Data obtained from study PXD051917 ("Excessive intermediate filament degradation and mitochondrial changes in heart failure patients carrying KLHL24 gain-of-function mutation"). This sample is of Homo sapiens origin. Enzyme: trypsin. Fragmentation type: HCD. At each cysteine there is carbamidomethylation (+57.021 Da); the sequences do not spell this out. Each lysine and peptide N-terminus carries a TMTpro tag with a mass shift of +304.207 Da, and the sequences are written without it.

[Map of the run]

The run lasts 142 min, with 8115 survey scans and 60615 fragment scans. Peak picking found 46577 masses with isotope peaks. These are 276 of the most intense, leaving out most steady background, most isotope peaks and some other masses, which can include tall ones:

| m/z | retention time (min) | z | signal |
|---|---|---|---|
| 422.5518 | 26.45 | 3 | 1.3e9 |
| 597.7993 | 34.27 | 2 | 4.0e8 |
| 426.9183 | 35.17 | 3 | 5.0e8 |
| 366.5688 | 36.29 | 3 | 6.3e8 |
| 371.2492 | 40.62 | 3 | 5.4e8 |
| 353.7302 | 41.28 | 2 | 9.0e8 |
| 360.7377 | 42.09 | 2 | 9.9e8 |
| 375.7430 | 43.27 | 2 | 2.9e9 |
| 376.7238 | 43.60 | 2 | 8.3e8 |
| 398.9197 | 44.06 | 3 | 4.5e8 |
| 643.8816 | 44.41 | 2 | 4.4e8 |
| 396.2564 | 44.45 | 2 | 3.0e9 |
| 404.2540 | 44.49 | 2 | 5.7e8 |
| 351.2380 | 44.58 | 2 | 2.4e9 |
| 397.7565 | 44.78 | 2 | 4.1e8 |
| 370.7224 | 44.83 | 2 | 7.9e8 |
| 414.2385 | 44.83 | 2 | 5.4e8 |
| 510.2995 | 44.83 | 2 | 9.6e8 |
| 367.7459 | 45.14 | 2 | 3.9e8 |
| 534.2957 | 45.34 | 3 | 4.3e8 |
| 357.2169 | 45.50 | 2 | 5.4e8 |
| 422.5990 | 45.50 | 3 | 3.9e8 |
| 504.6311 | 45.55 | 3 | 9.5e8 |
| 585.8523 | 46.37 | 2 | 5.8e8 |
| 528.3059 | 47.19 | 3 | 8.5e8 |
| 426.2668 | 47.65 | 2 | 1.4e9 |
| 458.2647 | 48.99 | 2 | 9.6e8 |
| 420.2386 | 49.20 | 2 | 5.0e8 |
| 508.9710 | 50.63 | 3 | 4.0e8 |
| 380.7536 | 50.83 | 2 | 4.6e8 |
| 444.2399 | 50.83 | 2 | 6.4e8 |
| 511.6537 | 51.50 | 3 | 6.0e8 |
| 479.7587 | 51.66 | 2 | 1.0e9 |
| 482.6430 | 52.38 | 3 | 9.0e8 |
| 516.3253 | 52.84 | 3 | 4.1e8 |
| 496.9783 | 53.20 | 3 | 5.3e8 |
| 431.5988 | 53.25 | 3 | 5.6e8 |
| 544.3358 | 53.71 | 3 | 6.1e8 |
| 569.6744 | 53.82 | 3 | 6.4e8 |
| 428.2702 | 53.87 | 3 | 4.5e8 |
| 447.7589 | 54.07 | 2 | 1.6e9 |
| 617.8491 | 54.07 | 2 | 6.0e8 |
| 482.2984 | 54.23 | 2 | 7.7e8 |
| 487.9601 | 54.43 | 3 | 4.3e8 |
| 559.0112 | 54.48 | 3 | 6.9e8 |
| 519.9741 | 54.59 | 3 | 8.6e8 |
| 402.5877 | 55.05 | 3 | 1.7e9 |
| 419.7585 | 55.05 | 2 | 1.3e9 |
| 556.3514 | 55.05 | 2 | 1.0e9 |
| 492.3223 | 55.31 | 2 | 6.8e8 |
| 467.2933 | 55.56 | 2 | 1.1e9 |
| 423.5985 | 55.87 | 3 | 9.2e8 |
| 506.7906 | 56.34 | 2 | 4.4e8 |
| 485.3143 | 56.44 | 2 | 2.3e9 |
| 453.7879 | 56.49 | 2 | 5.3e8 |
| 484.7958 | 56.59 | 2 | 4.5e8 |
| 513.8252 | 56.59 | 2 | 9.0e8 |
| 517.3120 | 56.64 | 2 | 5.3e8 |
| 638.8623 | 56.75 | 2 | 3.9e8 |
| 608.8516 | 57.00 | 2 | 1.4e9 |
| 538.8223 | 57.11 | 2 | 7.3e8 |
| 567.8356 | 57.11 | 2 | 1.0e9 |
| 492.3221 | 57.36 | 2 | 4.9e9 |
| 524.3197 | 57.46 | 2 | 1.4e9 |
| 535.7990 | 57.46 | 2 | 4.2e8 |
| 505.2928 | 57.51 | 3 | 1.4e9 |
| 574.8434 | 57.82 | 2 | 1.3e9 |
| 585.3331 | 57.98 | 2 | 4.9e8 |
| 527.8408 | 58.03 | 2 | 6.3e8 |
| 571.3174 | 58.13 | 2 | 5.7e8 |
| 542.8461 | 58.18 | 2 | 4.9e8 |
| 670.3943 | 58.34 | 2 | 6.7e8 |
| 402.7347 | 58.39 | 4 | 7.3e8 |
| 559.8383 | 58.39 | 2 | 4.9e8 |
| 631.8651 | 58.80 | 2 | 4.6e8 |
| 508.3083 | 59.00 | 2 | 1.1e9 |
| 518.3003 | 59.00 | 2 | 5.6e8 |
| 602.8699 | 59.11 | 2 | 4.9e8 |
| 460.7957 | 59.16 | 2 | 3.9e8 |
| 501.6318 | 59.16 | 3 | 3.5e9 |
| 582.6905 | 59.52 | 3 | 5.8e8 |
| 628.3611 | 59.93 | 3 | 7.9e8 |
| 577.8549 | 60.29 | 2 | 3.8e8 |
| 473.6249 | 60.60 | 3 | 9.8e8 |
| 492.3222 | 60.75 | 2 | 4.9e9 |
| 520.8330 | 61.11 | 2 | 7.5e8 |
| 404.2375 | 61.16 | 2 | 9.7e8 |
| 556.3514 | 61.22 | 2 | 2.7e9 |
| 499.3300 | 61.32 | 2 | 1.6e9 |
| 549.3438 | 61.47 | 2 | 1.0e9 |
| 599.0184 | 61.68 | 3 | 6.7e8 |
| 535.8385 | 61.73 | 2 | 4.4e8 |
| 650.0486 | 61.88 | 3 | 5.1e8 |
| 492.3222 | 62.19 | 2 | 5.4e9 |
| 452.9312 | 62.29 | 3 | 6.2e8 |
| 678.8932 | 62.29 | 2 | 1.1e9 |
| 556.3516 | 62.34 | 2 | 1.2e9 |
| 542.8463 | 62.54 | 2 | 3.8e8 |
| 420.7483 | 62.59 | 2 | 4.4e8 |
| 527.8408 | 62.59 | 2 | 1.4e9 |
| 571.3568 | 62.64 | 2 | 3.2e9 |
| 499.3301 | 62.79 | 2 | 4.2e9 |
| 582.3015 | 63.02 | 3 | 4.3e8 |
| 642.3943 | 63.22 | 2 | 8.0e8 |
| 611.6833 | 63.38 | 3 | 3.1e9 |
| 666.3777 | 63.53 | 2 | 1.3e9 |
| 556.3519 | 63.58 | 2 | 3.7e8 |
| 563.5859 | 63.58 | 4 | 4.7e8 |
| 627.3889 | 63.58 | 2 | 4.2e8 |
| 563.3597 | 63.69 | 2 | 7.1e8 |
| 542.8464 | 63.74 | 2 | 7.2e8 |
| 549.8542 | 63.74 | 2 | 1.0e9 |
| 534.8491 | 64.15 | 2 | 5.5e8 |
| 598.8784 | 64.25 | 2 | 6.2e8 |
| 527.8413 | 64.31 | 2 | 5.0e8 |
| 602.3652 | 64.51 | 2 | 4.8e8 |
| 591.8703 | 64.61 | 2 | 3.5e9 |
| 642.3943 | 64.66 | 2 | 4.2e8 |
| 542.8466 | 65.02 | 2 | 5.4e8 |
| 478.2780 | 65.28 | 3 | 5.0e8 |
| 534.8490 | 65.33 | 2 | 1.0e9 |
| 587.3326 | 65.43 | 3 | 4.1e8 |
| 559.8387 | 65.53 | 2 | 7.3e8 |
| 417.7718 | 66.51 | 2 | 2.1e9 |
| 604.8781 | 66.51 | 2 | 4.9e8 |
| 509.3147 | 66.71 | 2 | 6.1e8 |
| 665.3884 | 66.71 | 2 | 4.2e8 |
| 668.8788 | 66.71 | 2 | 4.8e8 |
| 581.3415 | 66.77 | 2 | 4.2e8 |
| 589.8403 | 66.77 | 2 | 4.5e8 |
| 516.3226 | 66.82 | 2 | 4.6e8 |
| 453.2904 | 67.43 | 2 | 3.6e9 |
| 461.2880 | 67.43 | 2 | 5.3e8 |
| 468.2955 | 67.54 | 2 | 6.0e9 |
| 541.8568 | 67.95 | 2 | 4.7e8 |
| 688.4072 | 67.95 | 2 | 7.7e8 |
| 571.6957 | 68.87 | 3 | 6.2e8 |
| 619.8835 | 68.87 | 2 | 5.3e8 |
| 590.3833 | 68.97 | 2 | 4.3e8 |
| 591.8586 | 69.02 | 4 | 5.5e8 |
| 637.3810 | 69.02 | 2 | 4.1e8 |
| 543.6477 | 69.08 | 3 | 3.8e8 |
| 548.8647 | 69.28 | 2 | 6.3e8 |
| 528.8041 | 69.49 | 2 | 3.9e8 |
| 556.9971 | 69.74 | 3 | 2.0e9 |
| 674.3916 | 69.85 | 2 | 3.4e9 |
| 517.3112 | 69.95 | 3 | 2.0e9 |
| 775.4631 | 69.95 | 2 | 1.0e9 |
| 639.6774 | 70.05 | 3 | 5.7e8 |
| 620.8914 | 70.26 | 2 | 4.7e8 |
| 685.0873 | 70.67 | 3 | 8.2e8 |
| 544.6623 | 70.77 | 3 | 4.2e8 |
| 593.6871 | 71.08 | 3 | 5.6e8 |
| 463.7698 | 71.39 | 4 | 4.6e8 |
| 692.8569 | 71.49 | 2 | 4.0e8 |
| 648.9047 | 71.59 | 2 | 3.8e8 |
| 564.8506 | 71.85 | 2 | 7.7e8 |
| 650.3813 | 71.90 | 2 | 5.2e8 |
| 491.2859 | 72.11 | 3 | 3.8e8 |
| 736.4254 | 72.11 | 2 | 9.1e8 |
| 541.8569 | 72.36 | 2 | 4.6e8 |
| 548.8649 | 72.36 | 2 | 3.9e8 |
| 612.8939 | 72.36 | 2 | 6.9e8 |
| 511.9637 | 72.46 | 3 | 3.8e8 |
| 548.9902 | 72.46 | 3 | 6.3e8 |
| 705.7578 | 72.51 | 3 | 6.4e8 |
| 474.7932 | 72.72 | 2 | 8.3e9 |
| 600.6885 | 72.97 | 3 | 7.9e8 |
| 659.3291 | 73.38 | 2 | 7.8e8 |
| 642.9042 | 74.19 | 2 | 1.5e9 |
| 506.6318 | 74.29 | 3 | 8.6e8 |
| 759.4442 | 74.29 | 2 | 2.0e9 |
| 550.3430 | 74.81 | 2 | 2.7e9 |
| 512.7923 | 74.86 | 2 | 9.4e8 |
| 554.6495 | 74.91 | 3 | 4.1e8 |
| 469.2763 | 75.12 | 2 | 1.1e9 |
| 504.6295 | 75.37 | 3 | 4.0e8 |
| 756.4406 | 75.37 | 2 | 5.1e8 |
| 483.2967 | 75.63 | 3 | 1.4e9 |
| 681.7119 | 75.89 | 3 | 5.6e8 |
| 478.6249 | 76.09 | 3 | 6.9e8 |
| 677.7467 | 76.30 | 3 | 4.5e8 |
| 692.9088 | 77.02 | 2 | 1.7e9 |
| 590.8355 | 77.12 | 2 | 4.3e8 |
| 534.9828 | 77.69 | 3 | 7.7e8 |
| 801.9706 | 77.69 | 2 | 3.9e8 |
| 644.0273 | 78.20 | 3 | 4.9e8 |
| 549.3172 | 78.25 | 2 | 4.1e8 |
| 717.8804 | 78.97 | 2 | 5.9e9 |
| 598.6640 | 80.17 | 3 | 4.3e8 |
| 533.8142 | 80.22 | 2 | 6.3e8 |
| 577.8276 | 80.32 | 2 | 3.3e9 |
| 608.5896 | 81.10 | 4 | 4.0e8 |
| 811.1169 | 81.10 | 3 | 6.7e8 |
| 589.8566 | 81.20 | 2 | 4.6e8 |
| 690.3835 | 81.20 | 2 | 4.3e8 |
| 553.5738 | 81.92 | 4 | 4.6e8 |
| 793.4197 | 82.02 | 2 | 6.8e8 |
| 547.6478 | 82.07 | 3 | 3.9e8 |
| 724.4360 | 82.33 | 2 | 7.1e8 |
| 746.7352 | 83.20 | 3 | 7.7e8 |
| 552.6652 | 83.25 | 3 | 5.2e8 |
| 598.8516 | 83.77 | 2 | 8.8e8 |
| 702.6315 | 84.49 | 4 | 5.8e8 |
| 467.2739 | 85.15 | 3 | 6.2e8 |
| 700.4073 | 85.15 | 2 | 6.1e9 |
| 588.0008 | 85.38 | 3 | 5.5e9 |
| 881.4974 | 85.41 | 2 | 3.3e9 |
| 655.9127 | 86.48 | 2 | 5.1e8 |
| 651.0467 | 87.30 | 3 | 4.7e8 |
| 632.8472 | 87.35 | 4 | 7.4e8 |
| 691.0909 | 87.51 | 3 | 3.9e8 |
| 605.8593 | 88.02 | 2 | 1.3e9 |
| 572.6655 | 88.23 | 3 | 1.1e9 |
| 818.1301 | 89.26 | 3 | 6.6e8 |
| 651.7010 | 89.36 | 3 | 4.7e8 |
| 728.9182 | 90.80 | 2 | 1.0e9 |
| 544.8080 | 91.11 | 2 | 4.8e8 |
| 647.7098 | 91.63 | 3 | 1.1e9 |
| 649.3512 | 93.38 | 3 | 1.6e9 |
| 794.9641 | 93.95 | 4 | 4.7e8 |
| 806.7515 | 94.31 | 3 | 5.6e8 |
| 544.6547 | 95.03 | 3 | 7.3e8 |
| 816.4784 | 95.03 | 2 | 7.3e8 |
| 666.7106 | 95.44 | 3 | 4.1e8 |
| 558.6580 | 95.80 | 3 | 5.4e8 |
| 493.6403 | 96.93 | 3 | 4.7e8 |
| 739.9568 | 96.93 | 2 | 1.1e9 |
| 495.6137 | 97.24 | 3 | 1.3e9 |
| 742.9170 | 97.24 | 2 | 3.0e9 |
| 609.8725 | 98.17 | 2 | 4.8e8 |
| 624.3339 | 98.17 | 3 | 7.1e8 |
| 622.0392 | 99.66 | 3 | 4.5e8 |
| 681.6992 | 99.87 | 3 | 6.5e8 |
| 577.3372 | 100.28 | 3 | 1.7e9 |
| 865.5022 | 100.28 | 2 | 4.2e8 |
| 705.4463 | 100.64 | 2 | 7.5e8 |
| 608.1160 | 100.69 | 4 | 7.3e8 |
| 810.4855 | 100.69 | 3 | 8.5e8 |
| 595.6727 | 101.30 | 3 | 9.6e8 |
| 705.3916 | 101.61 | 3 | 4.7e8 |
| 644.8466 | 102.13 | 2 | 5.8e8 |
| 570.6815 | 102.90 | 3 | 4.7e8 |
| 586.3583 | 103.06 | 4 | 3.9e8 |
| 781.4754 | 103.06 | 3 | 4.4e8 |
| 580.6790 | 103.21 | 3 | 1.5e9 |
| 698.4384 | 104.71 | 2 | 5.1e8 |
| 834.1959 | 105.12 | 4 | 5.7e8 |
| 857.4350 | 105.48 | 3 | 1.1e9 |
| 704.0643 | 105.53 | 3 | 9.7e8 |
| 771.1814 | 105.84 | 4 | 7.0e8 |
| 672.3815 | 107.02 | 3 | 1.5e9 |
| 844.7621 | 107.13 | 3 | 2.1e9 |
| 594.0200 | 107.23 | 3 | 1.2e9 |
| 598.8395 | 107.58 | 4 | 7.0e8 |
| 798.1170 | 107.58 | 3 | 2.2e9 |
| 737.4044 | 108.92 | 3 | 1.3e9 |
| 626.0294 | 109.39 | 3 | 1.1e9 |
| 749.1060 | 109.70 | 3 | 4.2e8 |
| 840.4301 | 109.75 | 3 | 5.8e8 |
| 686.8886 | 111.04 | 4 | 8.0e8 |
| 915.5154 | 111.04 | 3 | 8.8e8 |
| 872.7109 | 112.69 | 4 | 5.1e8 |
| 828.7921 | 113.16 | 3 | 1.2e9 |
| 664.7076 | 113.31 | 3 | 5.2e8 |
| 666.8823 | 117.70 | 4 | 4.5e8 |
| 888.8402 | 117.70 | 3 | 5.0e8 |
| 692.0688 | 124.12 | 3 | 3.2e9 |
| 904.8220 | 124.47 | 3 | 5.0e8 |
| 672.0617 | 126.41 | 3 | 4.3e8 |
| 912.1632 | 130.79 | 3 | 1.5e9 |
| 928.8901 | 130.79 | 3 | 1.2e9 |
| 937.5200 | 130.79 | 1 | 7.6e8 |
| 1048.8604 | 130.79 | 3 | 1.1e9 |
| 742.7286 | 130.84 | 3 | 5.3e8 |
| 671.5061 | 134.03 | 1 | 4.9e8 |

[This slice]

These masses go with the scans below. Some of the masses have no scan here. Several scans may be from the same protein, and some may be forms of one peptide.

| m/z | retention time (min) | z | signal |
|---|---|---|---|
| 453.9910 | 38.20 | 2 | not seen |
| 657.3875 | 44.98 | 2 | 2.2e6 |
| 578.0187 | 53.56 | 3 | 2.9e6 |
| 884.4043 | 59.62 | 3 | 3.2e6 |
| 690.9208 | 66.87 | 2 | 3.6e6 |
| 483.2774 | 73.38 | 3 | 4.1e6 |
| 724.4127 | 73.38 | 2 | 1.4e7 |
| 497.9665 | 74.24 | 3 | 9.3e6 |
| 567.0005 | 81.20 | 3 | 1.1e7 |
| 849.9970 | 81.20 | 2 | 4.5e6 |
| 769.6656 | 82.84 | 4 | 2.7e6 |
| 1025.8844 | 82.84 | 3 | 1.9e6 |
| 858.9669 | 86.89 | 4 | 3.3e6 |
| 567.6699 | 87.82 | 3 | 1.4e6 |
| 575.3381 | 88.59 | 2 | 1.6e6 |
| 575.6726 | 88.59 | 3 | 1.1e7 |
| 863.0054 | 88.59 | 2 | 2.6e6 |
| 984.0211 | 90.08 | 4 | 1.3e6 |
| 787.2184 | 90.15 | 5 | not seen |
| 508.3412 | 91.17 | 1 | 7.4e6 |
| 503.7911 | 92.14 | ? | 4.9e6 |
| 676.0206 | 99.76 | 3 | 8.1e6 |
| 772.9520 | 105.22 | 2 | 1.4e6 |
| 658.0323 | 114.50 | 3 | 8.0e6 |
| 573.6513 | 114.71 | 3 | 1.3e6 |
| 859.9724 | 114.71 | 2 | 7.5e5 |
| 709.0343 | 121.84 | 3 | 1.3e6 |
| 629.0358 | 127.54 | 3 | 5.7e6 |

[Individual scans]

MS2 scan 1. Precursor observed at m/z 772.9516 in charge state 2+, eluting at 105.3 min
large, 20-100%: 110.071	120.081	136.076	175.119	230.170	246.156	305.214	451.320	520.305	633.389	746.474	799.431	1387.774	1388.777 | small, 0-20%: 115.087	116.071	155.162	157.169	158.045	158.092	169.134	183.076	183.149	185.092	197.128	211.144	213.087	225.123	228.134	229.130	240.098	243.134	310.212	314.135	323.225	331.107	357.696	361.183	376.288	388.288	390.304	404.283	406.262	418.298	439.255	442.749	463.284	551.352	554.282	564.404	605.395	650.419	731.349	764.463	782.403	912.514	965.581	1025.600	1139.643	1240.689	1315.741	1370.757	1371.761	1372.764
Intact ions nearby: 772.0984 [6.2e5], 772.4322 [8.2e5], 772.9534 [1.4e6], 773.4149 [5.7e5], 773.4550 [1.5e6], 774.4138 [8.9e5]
Peptide: TNIIPVIEDAR
How sure: likely, 65%
Next best: TNIIPVLEDAR, long shot, 35%
I/L variants: identical fragment masses.
Assignments for the leading candidate:
mz,ion
158.09,y1-NH3
175.12,y1
229.13,y2-NH3
246.16,y2
305.21,intact tag
310.21,int(IPV)
361.18,y3
406.26,b1
439.26,int(PVIE)
520.31,b2
554.28,int(PVIED)
605.40,a3
633.39,b3
746.47,b4
782.40,y7-NH3
799.43,y7
912.51,y8
1025.60,y9
1139.64,y10

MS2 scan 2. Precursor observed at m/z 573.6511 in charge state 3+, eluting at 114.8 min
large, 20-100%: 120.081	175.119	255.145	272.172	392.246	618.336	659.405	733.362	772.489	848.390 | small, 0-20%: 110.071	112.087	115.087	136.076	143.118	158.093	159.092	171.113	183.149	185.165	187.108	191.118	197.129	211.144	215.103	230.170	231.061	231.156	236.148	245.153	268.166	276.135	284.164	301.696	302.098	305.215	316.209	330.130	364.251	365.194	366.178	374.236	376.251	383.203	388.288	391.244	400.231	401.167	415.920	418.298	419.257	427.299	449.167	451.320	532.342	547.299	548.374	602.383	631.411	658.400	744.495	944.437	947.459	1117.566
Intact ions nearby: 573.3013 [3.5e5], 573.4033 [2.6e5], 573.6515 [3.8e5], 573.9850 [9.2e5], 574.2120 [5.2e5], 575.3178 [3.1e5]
Peptide: SPLGLVDDAFQPR
How sure: near certain, 99%
Assignments:
mz,ion
112.09,Imm-R-NH3
120.08,Imm-F
143.12,int(LG-CO)
158.09,y1-NH3
171.11,int(LG)
175.12,y1
183.15,int(PL-CO)
187.11,int(VD-CO)
211.14,int(PL)
215.10,int(VD)
231.06,int(DD)
255.15,y2-NH3
268.17,int(PLG)
272.17,y2
276.14,int(FQ)
302.10,int(DDA)
305.22,intact tag
330.13,int(VDD)
364.25,a1
383.20,y3-NH3
392.25,b1
400.23,y3
401.17,int(VDDA)
449.17,int(DDAF)
547.30,y4
602.38,b3
618.34,y5
631.41,a4
659.41,b4
733.36,y6
744.50,a5
772.49,b5
848.39,y7
947.46,y8
1117.57,y10

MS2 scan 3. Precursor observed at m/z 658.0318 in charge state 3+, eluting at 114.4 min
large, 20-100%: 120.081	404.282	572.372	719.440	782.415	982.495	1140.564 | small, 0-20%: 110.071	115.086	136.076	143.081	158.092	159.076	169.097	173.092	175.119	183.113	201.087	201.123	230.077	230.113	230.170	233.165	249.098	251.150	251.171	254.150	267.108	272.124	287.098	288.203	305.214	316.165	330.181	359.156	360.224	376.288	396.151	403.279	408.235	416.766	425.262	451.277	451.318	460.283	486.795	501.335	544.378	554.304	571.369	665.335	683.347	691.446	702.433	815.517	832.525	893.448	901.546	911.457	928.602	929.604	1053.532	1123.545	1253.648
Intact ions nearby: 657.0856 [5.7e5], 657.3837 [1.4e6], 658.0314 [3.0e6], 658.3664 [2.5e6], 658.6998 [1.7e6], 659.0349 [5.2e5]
Peptide: VPAFLSAAEVEEHLR
How sure: near certain, 99%
Assignments:
mz,ion
110.07,Imm-H
115.09,int(AA-CO)
120.08,Imm-F
143.08,int(AA)
158.09,y1-NH3
159.08,int(SA)
169.10,int(PA)
173.09,int(AE-CO)
175.12,y1
183.11,int(LS-H2O)
201.09,int(AE)
201.12,int(LS)
230.11,int(SAA)
249.10,int(EH-H2O)
251.15,int(HL)
267.11,int(EH)
272.12,int(AAE)
288.20,y2
305.21,intact tag
316.17,int(PAF)
359.16,int(SAAE)
376.29,a1
396.15,int(EEH)
404.28,b1
408.24,y3-NH3
425.26,y3
501.34,b2
544.38,a3
554.30,y4
572.37,b3
665.34,y5-H2O
683.35,y5
691.45,a4
719.44,b4
782.42,y6
832.53,b5
893.45,y7-H2O
901.55,b6-H2O
911.46,y7
982.50,y8
1053.53,y9
1123.55,y10-NH3
1140.56,y10
1253.65,y11

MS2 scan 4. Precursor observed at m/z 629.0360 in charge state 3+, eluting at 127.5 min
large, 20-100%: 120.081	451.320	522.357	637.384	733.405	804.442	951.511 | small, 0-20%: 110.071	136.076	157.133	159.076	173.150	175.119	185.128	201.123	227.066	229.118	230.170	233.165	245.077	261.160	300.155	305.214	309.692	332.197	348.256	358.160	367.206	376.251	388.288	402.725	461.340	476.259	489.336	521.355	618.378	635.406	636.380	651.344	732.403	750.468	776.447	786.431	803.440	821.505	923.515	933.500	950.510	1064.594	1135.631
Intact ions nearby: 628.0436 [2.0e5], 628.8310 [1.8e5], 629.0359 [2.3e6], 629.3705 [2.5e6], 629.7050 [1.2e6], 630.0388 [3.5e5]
Peptide: ALEDAFLAIDAK
How sure: near certain, 99%
Assignments:
mz,ion
120.08,Imm-F
157.13,int(LA-CO)
185.13,int(LA)
201.12,int(ID-CO)
227.07,int(ED-H2O)
229.12,int(ID)
233.17,int(FL-CO)
245.08,int(ED)
261.16,int(FL)
300.16,int(AID)
305.21,intact tag
332.20,int(AFL)
348.26,a1
358.16,int(LED)
376.25,b1
451.32,y1
461.34,a2
489.34,b2
522.36,y2
618.38,b3
637.38,y3
733.41,b4
750.47,y4
776.45,a5
786.43,b5-H2O
804.44,b5
821.51,y5
923.52,a6
933.50,b6-H2O
951.51,b6
1064.59,b7
1135.63,b8

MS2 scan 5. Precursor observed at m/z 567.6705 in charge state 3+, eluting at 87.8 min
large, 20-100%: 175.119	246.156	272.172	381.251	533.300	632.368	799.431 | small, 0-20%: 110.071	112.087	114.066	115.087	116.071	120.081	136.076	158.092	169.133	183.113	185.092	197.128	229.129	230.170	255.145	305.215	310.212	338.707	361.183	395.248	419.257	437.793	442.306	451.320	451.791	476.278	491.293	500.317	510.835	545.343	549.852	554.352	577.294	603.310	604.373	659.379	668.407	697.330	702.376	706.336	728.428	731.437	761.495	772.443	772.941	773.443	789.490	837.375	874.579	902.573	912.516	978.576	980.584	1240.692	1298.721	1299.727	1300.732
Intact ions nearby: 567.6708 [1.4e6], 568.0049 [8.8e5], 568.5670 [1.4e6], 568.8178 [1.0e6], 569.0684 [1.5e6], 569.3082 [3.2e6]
Peptide: RTNIIPVIEDAR
How sure: likely, 65%
Next best: RTNIIPVLEDAR, long shot, 35%
I/L variants: identical fragment masses.
Assignments for the leading candidate:
mz,ion
112.09,Imm-R-NH3
158.09,y1-NH3
175.12,y1
229.13,y2-NH3
246.16,y2
305.22,intact tag
310.21,int(IPV)
338.71,b3²⁺
361.18,y3
395.25,b4²⁺
451.79,b5²⁺
500.32,b6²⁺
549.85,b7²⁺
603.31,y5
659.38,b3-NH3
702.38,y6
728.43,b10²⁺
761.50,a4
789.49,b4
799.43,y7
874.58,a5
902.57,b5
912.52,y8
1240.69,y11
Likely also present: NGGVVTTAFYDPR, charge 3, m/z 567.64; its peaks: y2 272.17, b2 476.28, b3 533.30, b4 632.37, y5 697.33, b5 731.44

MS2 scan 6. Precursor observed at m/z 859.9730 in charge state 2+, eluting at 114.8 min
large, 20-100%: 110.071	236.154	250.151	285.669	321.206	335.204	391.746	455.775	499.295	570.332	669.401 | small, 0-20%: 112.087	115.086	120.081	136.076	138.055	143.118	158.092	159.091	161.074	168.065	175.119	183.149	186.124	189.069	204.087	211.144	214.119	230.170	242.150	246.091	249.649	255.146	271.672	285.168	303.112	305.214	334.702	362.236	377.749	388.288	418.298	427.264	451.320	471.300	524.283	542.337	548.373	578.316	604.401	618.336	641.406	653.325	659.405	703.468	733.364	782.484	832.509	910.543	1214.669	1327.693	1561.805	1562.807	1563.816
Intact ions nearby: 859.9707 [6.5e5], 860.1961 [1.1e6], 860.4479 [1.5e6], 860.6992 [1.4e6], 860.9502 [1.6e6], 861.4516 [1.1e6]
The same neutral mass as scan 2, at another charge and at about the same time. Recurring here: that scan's b4, y1, y5 and y6.
Peptide: SPLGLVDDAFQPR
How sure: very likely, 90%
Assignments:
mz,ion
112.09,Imm-R-NH3
120.08,Imm-F
158.09,y1-NH3
175.12,y1
255.15,y2-NH3
305.21,intact tag
618.34,y5
659.41,b4
733.36,y6
1327.69,y12

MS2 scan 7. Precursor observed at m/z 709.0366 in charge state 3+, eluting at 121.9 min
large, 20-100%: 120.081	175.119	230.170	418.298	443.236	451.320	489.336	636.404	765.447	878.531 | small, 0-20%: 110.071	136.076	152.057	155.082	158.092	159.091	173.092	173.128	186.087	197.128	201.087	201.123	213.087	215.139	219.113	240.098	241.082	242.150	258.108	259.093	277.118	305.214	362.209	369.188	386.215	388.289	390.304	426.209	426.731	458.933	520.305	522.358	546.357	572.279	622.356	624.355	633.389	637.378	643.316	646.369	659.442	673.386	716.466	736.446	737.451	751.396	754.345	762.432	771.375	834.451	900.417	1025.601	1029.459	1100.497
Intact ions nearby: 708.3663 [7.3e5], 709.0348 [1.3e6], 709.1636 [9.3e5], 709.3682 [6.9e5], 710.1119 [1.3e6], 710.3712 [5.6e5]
Peptide: LAFELFAEEQAEGPNR
How sure: near certain, 99%
Assignments:
mz,ion
120.08,Imm-F
155.08,int(GP)
158.09,y1-NH3
173.09,int(AE-CO)
175.12,y1
201.09,int(AE)
219.11,int(AF)
240.10,int(EQ-H2O)
241.08,int(EE-H2O)
258.11,int(EQ)
259.09,int(EE)
277.12,int(FE)
305.21,intact tag
369.19,y3-NH3
386.22,y3
390.30,a1
418.30,b1
426.21,y4-NH3
443.24,y4
489.34,b2
572.28,y5
636.40,b3
643.32,y6
737.45,a4
754.35,y7-NH3
765.45,b4
771.38,y7
878.53,b5
900.42,y8
1025.60,b6
1029.46,y9
1100.50,y10

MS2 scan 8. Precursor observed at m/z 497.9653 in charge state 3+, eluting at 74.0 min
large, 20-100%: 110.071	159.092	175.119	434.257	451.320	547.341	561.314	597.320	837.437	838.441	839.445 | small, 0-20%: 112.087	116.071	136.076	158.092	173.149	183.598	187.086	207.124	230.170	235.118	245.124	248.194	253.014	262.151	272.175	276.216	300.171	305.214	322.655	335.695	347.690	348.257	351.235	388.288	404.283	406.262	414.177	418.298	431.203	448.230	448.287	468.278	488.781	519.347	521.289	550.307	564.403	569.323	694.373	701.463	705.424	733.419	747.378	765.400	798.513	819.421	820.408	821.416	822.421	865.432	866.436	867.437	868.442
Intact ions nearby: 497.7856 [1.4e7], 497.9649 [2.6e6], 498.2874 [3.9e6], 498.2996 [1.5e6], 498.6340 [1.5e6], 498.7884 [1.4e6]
Peptide: YEPPHIK
How sure: near certain, 99%
Assignments:
mz,ion
110.07,Imm-H
136.08,Imm-Y
305.21,intact tag
351.24,y3²⁺
448.29,y5²⁺
451.32,y1
468.28,b1
521.29,b6²⁺
564.40,y2
569.32,a2
597.32,b2
694.37,b3
701.46,y3
798.51,y4

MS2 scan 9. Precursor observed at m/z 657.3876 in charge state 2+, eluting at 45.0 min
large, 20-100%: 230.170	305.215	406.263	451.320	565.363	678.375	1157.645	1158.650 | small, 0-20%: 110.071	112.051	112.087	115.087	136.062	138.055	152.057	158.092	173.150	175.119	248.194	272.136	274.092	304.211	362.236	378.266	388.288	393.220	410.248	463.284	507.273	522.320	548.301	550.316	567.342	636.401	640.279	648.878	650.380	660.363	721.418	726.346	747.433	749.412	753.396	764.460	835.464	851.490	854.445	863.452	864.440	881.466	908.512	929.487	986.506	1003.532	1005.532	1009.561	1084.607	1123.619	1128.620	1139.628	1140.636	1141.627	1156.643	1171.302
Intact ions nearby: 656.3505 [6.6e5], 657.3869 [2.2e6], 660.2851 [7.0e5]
Peptide: TGSQANK
How sure: near certain, 99%
Assignments:
mz,ion
305.22,intact tag
378.27,a1
406.26,b1
451.32,y1
463.28,b2
522.32,a3
550.32,b3
565.36,y2
636.40,y3
648.88,precursor-NH3²⁺
650.38,a4
660.36,b4-H2O
678.38,b4
721.42,a5
747.43,y4-NH3
749.41,b5
764.46,y4
835.46,a6
851.49,y5
863.45,b6
908.51,y6

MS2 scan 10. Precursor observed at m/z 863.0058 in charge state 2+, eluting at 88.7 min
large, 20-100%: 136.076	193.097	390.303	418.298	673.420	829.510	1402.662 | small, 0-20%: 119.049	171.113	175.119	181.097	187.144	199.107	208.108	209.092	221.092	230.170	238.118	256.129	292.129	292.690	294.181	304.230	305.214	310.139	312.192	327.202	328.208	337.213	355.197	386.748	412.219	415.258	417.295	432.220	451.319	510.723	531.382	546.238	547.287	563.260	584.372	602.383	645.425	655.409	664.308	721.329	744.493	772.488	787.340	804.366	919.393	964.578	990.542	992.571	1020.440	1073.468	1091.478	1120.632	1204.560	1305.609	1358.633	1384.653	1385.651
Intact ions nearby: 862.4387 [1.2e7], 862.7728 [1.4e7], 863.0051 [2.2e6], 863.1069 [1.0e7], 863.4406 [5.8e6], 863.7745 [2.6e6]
Peptide: LLSEGADVNAK
How sure: toss-up, 55%
Next best: anything else, toss-up, 45%
Assignments:
mz,ion
305.21,intact tag
390.30,a1
418.30,b1
451.32,y1
531.38,b2
990.54,b7

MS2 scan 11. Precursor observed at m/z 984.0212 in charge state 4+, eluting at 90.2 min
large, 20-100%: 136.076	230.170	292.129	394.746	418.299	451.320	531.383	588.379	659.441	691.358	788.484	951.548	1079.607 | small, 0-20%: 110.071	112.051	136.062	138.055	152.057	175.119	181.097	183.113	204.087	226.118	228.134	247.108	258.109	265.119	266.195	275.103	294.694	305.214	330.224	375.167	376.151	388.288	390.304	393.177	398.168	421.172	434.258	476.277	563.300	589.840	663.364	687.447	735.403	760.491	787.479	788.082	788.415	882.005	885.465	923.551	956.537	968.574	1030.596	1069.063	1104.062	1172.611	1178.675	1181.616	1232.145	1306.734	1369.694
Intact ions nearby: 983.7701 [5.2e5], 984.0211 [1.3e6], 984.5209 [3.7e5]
Peptide: ILQEYQVQYTPQGDSDNGKENQTVHK isolated at M+1
How sure: likely, 80%
Next best: ILQEYQVQYTPQGDSDNGKENTQVHK isolated at M+1, long shot, 15%
These differ by one swap of neighbours.
Assignments for the leading candidate:
mz,ion
110.07,Imm-H
136.08,Imm-Y
226.12,int(PQ)
228.13,int(QV)
247.11,int(YT-H2O)
258.11,int(QE)
265.12,int(YT)
292.13,int(YQ)
294.69,y2²⁺
305.21,intact tag
375.17,int(QYT-H2O)
390.30,a1
393.18,int(QYT)
398.17,int(PQGD)
418.30,b1
421.17,int(QEY)
451.32,y1
531.38,b2
588.38,y2
659.44,b3
687.45,y3
760.49,a4
788.08,y16³⁺
788.42,y16³⁺ 13C
788.48,b4
882.01,y10²⁺
923.55,a5
951.55,b5
1030.60,y6
1069.06,y14²⁺
1079.61,b6
1172.61,y16-H2O²⁺
1178.68,b7
1181.62,y16²⁺
1232.15,y17²⁺
1306.73,b8

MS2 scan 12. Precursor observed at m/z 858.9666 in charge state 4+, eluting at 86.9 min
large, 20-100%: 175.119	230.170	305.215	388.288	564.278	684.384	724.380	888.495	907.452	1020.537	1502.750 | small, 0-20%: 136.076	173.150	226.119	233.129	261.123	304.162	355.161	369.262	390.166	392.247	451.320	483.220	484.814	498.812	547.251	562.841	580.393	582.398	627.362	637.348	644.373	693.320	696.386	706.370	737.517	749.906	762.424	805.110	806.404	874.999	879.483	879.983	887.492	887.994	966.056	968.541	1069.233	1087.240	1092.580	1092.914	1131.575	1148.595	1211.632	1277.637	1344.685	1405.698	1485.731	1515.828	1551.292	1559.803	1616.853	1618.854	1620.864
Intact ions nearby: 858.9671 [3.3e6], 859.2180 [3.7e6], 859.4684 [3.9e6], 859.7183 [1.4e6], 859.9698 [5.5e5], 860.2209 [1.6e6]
Peptide: KMQQENMKPQEQLTLEPYER
How sure: near certain, 99%
Assignments:
mz,ion
136.08,Imm-Y
175.12,y1
226.12,int(PQ)
233.13,int(PY-CO)
261.12,int(PY)
304.16,y2
305.22,intact tag
355.16,int(PQE)
369.26,b1²⁺
390.17,int(EPY)
483.22,int(PQEQ)
498.81,b3²⁺
547.25,y4-NH3
562.84,b4²⁺
564.28,y4
627.36,b5²⁺
644.37,b8³⁺
684.38,b6²⁺
693.32,y5
737.52,b1
749.91,b7²⁺
762.42,b11³⁺
805.11,b12³⁺
806.40,y6
907.45,y7
966.06,b8²⁺
1020.54,y8
1131.58,y9-NH3
1148.60,y9
1277.64,y10
1405.70,y11
1485.73,y12-NH3
1502.75,y12
1620.86,b19-H2O²⁺

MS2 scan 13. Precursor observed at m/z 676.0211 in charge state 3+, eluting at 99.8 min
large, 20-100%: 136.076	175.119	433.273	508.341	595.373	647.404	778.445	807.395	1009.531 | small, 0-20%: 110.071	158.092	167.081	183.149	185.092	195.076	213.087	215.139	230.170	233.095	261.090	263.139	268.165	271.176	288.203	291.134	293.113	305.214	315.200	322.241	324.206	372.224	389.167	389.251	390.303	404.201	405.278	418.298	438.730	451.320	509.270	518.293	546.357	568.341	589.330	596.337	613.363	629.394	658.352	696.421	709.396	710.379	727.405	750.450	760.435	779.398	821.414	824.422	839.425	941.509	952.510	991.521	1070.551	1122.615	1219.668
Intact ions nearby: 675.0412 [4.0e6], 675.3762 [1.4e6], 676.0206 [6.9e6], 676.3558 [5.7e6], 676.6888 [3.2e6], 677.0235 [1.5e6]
Peptide: LQTMYEMETSGK
How sure: near certain, 99%
Assignments:
mz,ion
136.08,Imm-Y
233.10,int(TM)
261.09,int(EM)
293.11,int(YE)
305.21,intact tag
390.30,a1
418.30,b1
451.32,y1
508.34,y2
546.36,b2
595.37,y3
629.39,b3-H2O
647.40,b3
696.42,y4
750.45,a4
760.44,b4-H2O
778.45,b4
941.51,b5
1070.55,b6

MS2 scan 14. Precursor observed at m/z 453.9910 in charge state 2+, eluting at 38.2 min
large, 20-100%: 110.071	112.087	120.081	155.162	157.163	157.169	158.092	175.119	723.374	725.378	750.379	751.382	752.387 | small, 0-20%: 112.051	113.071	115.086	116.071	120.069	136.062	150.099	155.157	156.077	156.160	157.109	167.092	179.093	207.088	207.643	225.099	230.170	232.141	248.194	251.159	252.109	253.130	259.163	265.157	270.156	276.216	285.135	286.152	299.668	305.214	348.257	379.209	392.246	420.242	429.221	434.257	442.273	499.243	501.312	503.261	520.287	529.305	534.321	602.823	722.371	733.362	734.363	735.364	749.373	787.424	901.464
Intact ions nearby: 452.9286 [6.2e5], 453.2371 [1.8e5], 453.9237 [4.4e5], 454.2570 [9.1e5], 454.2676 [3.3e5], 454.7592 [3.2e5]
Peptide: unassigned

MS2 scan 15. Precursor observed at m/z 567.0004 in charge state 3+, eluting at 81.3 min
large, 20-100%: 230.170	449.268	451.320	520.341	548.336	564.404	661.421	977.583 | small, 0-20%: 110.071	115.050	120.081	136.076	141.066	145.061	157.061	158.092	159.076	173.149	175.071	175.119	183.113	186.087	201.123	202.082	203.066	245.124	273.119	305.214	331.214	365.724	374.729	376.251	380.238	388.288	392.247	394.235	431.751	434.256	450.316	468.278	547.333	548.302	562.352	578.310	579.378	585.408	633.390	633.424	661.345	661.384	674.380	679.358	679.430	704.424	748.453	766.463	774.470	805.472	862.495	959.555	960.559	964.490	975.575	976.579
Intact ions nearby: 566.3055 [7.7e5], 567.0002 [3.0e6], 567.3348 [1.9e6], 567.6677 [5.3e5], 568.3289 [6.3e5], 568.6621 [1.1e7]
Peptide: SGVISGGASDLK
How sure: near certain, 99%
Assignments:
mz,ion
115.05,int(GG)
141.07,int(AS-H2O)
145.06,int(SG)
159.08,int(AS)
175.07,int(SD-CO)
183.11,int(IS-H2O)
186.09,int(GGA)
201.12,int(IS)
202.08,int(SGG)
203.07,int(SD)
273.12,int(SGGA)
305.21,intact tag
331.21,y3-H2O²⁺
374.73,y4-H2O²⁺
392.25,b1
449.27,b2
451.32,y1
520.34,a3
548.34,b3
564.40,y2
633.42,a4
661.42,b4
679.43,y3
748.45,b5
766.46,y4
805.47,b6
862.50,b7

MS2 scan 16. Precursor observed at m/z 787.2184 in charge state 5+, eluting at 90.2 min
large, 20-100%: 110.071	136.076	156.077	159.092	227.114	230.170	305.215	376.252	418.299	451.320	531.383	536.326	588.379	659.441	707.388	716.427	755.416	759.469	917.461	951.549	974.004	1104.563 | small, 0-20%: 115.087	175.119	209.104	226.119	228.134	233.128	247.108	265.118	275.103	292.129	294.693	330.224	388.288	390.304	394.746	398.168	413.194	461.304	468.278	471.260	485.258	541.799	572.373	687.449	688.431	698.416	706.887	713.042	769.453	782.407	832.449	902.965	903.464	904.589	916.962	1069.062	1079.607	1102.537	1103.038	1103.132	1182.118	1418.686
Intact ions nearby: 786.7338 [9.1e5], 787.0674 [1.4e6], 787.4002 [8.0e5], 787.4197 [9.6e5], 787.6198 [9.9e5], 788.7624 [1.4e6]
Peptide: ILQEYQVQYTPQGDSDNGKENQTVHK
How sure: very likely, 90%
Assignments:
mz,ion
110.07,Imm-H
136.08,Imm-Y
294.69,y2²⁺
305.22,intact tag
390.30,a1
398.17,int(PQGD)
418.30,b1
451.32,y1
531.38,b2
588.38,y2
659.44,b3
687.45,y3
713.04,y14³⁺
951.55,b5
1069.06,y14²⁺
1079.61,b6

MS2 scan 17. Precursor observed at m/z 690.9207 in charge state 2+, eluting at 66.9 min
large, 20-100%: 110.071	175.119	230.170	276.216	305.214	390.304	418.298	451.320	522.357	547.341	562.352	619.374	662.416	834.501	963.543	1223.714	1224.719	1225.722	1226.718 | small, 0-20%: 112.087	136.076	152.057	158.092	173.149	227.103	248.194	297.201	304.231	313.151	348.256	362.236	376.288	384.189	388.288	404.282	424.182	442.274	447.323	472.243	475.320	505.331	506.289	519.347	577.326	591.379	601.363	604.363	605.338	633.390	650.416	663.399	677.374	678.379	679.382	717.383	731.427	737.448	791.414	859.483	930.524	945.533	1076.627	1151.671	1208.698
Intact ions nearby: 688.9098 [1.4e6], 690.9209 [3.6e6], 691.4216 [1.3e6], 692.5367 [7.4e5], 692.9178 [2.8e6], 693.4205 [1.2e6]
Peptide: IEPSQAK
How sure: near certain, 99%
Assignments:
mz,ion
305.21,intact tag
313.15,int(PSQ)
384.19,int(PSQA)
390.30,a1
418.30,b1
451.32,y1
505.33,y2-NH3
519.35,a2
522.36,y2
547.34,b2
633.39,y3-NH3
650.42,y3
731.43,b4
737.45,y4
834.50,y5
859.48,b5
930.52,b6
945.53,y6-H2O
963.54,y6

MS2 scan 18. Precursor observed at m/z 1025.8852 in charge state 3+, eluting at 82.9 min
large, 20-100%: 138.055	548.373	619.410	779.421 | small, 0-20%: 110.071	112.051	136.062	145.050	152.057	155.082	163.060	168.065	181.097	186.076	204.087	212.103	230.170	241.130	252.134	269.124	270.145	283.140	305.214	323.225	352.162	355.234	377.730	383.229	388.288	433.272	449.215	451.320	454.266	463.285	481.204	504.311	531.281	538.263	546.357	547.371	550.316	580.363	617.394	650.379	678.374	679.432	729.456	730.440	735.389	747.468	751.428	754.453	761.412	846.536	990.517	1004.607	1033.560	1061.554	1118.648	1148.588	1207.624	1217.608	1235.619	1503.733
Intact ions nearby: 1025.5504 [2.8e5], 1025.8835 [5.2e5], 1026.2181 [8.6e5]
Peptide: GTSQTPNASSPGNPTALANGTVQAPK isolated at M+1
How sure: near certain, 99%
Assignments:
mz,ion
155.08,int(PG)
212.10,int(PN)
252.13,int(PTA-H2O)
269.12,int(PGN)
270.15,int(PTA)
283.14,int(PNA)
305.21,intact tag
383.23,int(PTAL)
451.32,y1
454.27,int(PTALA)
463.29,b2
538.26,int(PGNPTA)
548.37,y2
550.32,b3
619.41,y3
650.38,a4
678.37,b4
729.46,y4-H2O
730.44,y4-NH3
747.47,y4
751.43,a5
761.41,b5-H2O
779.42,b5
846.54,y5
990.52,b7
1004.61,y7
1033.56,a8
1061.55,b8
1118.65,y8
1148.59,b9
1207.62,a10
1217.61,b10-H2O
1235.62,b10
1503.73,b13

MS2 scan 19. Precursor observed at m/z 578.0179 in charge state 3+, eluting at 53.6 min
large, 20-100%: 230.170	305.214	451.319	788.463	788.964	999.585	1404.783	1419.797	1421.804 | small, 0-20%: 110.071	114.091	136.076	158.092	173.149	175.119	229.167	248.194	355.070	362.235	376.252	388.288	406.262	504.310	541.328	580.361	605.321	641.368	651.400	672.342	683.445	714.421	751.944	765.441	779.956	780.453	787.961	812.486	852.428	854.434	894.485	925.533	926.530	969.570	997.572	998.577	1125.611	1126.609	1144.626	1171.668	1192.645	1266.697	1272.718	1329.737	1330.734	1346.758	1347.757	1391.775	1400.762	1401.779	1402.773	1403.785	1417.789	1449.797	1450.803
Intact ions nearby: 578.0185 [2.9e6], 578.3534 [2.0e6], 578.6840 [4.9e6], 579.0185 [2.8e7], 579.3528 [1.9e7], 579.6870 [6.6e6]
Peptide: TKENAEK
How sure: very likely, 90%
Assignments:
mz,ion
305.21,intact tag
406.26,b1
451.32,y1
541.33,b4²⁺
580.36,y2
641.37,b6²⁺
651.40,y3
765.44,y4
894.49,y5

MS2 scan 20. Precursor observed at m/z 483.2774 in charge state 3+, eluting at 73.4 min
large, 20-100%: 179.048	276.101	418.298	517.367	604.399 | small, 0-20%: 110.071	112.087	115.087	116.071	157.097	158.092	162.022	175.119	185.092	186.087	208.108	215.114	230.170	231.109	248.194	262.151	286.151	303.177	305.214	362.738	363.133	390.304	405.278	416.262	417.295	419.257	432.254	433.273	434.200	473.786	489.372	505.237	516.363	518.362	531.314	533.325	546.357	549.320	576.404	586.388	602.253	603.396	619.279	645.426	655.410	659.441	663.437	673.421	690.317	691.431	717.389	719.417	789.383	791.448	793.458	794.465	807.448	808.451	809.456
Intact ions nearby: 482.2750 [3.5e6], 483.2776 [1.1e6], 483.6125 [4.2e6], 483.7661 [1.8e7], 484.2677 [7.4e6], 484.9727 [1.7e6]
Peptide: QLIVANAGDSR
How sure: near certain, 99%
Assignments:
mz,ion
112.09,Imm-R-NH3
158.09,y1-NH3
175.12,y1
262.15,y2
305.21,intact tag
405.28,a1
433.27,b1
434.20,y4
505.24,y5
518.36,a2
546.36,b2
602.25,y6-NH3
619.28,y6
659.44,b3
690.32,y7
789.38,y8

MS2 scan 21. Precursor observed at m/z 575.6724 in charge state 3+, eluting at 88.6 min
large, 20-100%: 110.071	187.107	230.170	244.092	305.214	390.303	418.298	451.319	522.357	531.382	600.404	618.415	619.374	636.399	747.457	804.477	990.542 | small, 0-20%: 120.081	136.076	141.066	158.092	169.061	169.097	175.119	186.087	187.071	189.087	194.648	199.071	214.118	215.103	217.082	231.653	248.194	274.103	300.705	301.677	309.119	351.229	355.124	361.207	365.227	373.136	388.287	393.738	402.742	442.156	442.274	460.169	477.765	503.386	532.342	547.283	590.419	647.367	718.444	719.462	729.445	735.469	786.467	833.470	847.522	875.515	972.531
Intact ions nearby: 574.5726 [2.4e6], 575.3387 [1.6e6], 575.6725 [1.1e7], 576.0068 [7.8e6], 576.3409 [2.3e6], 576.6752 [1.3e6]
Peptide: LLSEGADVNAK
How sure: near certain, 99%
Assignments:
mz,ion
158.09,int(NA-CO)
169.06,int(EG-H2O)
186.09,int(NA)
187.07,int(EG)
187.11,int(DV-CO)
189.09,int(SE-CO)
199.07,int(SE-H2O)
214.12,int(VN)
215.10,int(DV)
217.08,int(SE)
244.09,int(GAD)
274.10,int(SEG)
305.21,intact tag
373.14,int(EGAD)
390.30,a1
418.30,b1
451.32,y1
503.39,a2
522.36,y2
531.38,b2
590.42,a3
600.40,b3-H2O
618.42,b3
619.37,y3-NH3
636.40,y3
718.44,y4-NH3
719.46,a4
729.45,b4-H2O
735.47,y4
747.46,b4
786.47,b5-H2O
804.48,b5
833.47,y5-NH3
847.52,a6
875.52,b6
972.53,b7-H2O
990.54,b7

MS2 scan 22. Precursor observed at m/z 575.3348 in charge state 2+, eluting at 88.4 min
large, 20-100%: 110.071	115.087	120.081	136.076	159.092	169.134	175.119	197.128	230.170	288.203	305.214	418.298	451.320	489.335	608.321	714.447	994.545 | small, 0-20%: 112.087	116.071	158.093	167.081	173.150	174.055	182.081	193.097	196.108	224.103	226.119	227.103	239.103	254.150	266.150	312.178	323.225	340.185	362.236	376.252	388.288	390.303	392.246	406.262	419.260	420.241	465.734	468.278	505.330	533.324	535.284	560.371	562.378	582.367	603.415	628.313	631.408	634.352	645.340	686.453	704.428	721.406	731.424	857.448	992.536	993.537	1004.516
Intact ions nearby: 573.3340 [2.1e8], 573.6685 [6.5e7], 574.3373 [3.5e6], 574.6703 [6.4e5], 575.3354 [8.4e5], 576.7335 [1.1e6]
Peptide: unidentified

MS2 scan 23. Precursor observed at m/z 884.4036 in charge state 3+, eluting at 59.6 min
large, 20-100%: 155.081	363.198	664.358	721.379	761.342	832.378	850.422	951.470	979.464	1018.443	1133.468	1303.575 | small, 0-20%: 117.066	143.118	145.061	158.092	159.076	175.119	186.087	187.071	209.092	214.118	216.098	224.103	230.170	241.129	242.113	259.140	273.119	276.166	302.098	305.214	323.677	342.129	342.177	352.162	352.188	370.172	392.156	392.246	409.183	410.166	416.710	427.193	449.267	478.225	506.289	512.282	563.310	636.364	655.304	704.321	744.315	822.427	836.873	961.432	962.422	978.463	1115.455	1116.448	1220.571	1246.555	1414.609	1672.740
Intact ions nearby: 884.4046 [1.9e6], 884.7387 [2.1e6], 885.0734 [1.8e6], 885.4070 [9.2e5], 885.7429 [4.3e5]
Peptide: SGGGTGEEPGSQGLN[Deamidated]GEAGPEDSTR
How sure: near certain, 99%
Assignments:
mz,ion
117.07,int(GS-CO)
145.06,int(GS)
155.08,int(PG)
158.09,y1-NH3
159.08,int(GT)
175.12,y1
186.09,int(QG)
187.07,int(GE)
216.10,int(SQ)
224.10,int(PGS-H2O)
242.11,int(PGS)
259.14,y2-NH3
273.12,int(GSQ)
276.17,y2
302.10,int(N[Deamidated]GE)
305.21,intact tag
342.13,int(PED)
363.20,y3
370.17,int(PGSQ)
392.25,b1
427.19,int(PGSQG)
449.27,b2
478.23,y4
506.29,b3
563.31,b4
636.36,a5
664.36,b5
704.32,y6
721.38,b6
744.32,y7-NH3
761.34,y7
822.43,a7
832.38,y8
836.87,y17²⁺
850.42,b7
951.47,a8
979.46,b8
1018.44,y10
1115.46,y11-H2O
1116.45,y11-NH3
1133.47,y11
1220.57,b11
1246.56,y12
1303.58,y13
1414.61,y14-NH3
1672.74,y17

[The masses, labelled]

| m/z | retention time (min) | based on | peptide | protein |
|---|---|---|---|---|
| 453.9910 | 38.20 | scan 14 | no label | - |
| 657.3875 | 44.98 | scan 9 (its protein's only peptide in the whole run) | TGSQANK | WNT11 (rests on one peptide) |
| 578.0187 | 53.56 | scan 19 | TKENAEK | CRYM |
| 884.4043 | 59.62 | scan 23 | SGGGTGEEPGSQGLN[Deamidated]GEAGPEDSTR | PPM1G |
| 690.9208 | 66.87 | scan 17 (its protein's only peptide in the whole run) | IEPSQAK | MASP1 (rests on one peptide) |
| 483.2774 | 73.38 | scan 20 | QLIVANAGDSR | PPM1G |
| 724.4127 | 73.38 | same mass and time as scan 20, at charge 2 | QLIVANAGDSR | PPM1G |
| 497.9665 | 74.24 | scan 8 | YEPPHIK | SMC1A |
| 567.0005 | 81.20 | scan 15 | SGVISGGASDLK | SMC1A |
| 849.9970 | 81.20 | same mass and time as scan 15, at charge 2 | SGVISGGASDLK | SMC1A |
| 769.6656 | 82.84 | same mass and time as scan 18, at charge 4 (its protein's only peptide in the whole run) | GTSQTPNASSPGNPTALANGTVQAPK isolated at M+1 | LPCAT4 (rests on one peptide) |
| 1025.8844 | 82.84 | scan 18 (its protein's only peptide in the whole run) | GTSQTPNASSPGNPTALANGTVQAPK isolated at M+1 | LPCAT4 (rests on one peptide) |
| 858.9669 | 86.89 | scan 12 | KMQQENMKPQEQLTLEPYER | FBL |
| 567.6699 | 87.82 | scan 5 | RTNIIPVIEDAR (I or L uncertain) | FBL (or a close relative) |
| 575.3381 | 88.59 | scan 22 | no label | - |
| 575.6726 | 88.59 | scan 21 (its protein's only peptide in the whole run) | LLSEGADVNAK | CLPB (rests on one peptide) |
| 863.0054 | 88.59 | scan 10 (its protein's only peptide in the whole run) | LLSEGADVNAK (uncertain) | CLPB, if the peptide is right (rests on one peptide) |
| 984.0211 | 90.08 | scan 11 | ILQEYQVQYTPQGDSDNGKENQTVHK isolated at M+1 (uncertain) | GLS, if the peptide is right |
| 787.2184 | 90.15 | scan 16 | ILQEYQVQYTPQGDSDNGKENQTVHK | GLS |
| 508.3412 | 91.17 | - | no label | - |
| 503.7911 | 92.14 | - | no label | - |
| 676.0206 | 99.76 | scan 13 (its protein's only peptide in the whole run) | LQTMYEMETSGK | SLC25A15 (rests on one peptide) |
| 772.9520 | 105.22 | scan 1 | TNIIPVIEDAR (I or L uncertain) | FBL (or a close relative) |
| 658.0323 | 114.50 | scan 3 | VPAFLSAAEVEEHLR | CRYM |
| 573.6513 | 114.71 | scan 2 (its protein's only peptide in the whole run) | SPLGLVDDAFQPR | SYNPO2 (rests on one peptide) |
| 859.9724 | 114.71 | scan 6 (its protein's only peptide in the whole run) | SPLGLVDDAFQPR | SYNPO2 (rests on one peptide) |
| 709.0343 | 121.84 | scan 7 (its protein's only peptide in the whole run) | LAFELFAEEQAEGPNR | LPCAT4 (rests on one peptide) |
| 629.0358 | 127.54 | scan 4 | ALEDAFLAIDAK | PPM1G |

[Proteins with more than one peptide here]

- Scans 1, 5 and 12: 3 peptides of rRNA 2'-O-methyltransferase fibrillarin (FBL, P22087). These scans cover residues 207-218 and 285-304 of its 321 residues. 2 of the peptides could also come from a close relative.
- Scans 3 and 19: 2 peptides of Ketimine reductase mu-crystallin (CRYM, Q14894). These scans cover residues 4-18 and 170-176 of its 314 residues.
- Scans 4, 20 and 23: 3 peptides of Protein phosphatase 1G (PPM1G, O15355). These scans cover residues 93-104, 173-197 and 340-350 of its 546 residues.
- Scans 7 and 18: 2 peptides of Lysophospholipid acyltransferase LPCAT4 (LPCAT4, Q643R3). These scans cover residues 411-426 and 495-520 of its 524 residues.
- Scans 8 and 15: 2 peptides of Structural maintenance of chromosomes protein 1A (SMC1A, Q14683). These scans cover residues 600-606 and 649-660 of its 1233 residues.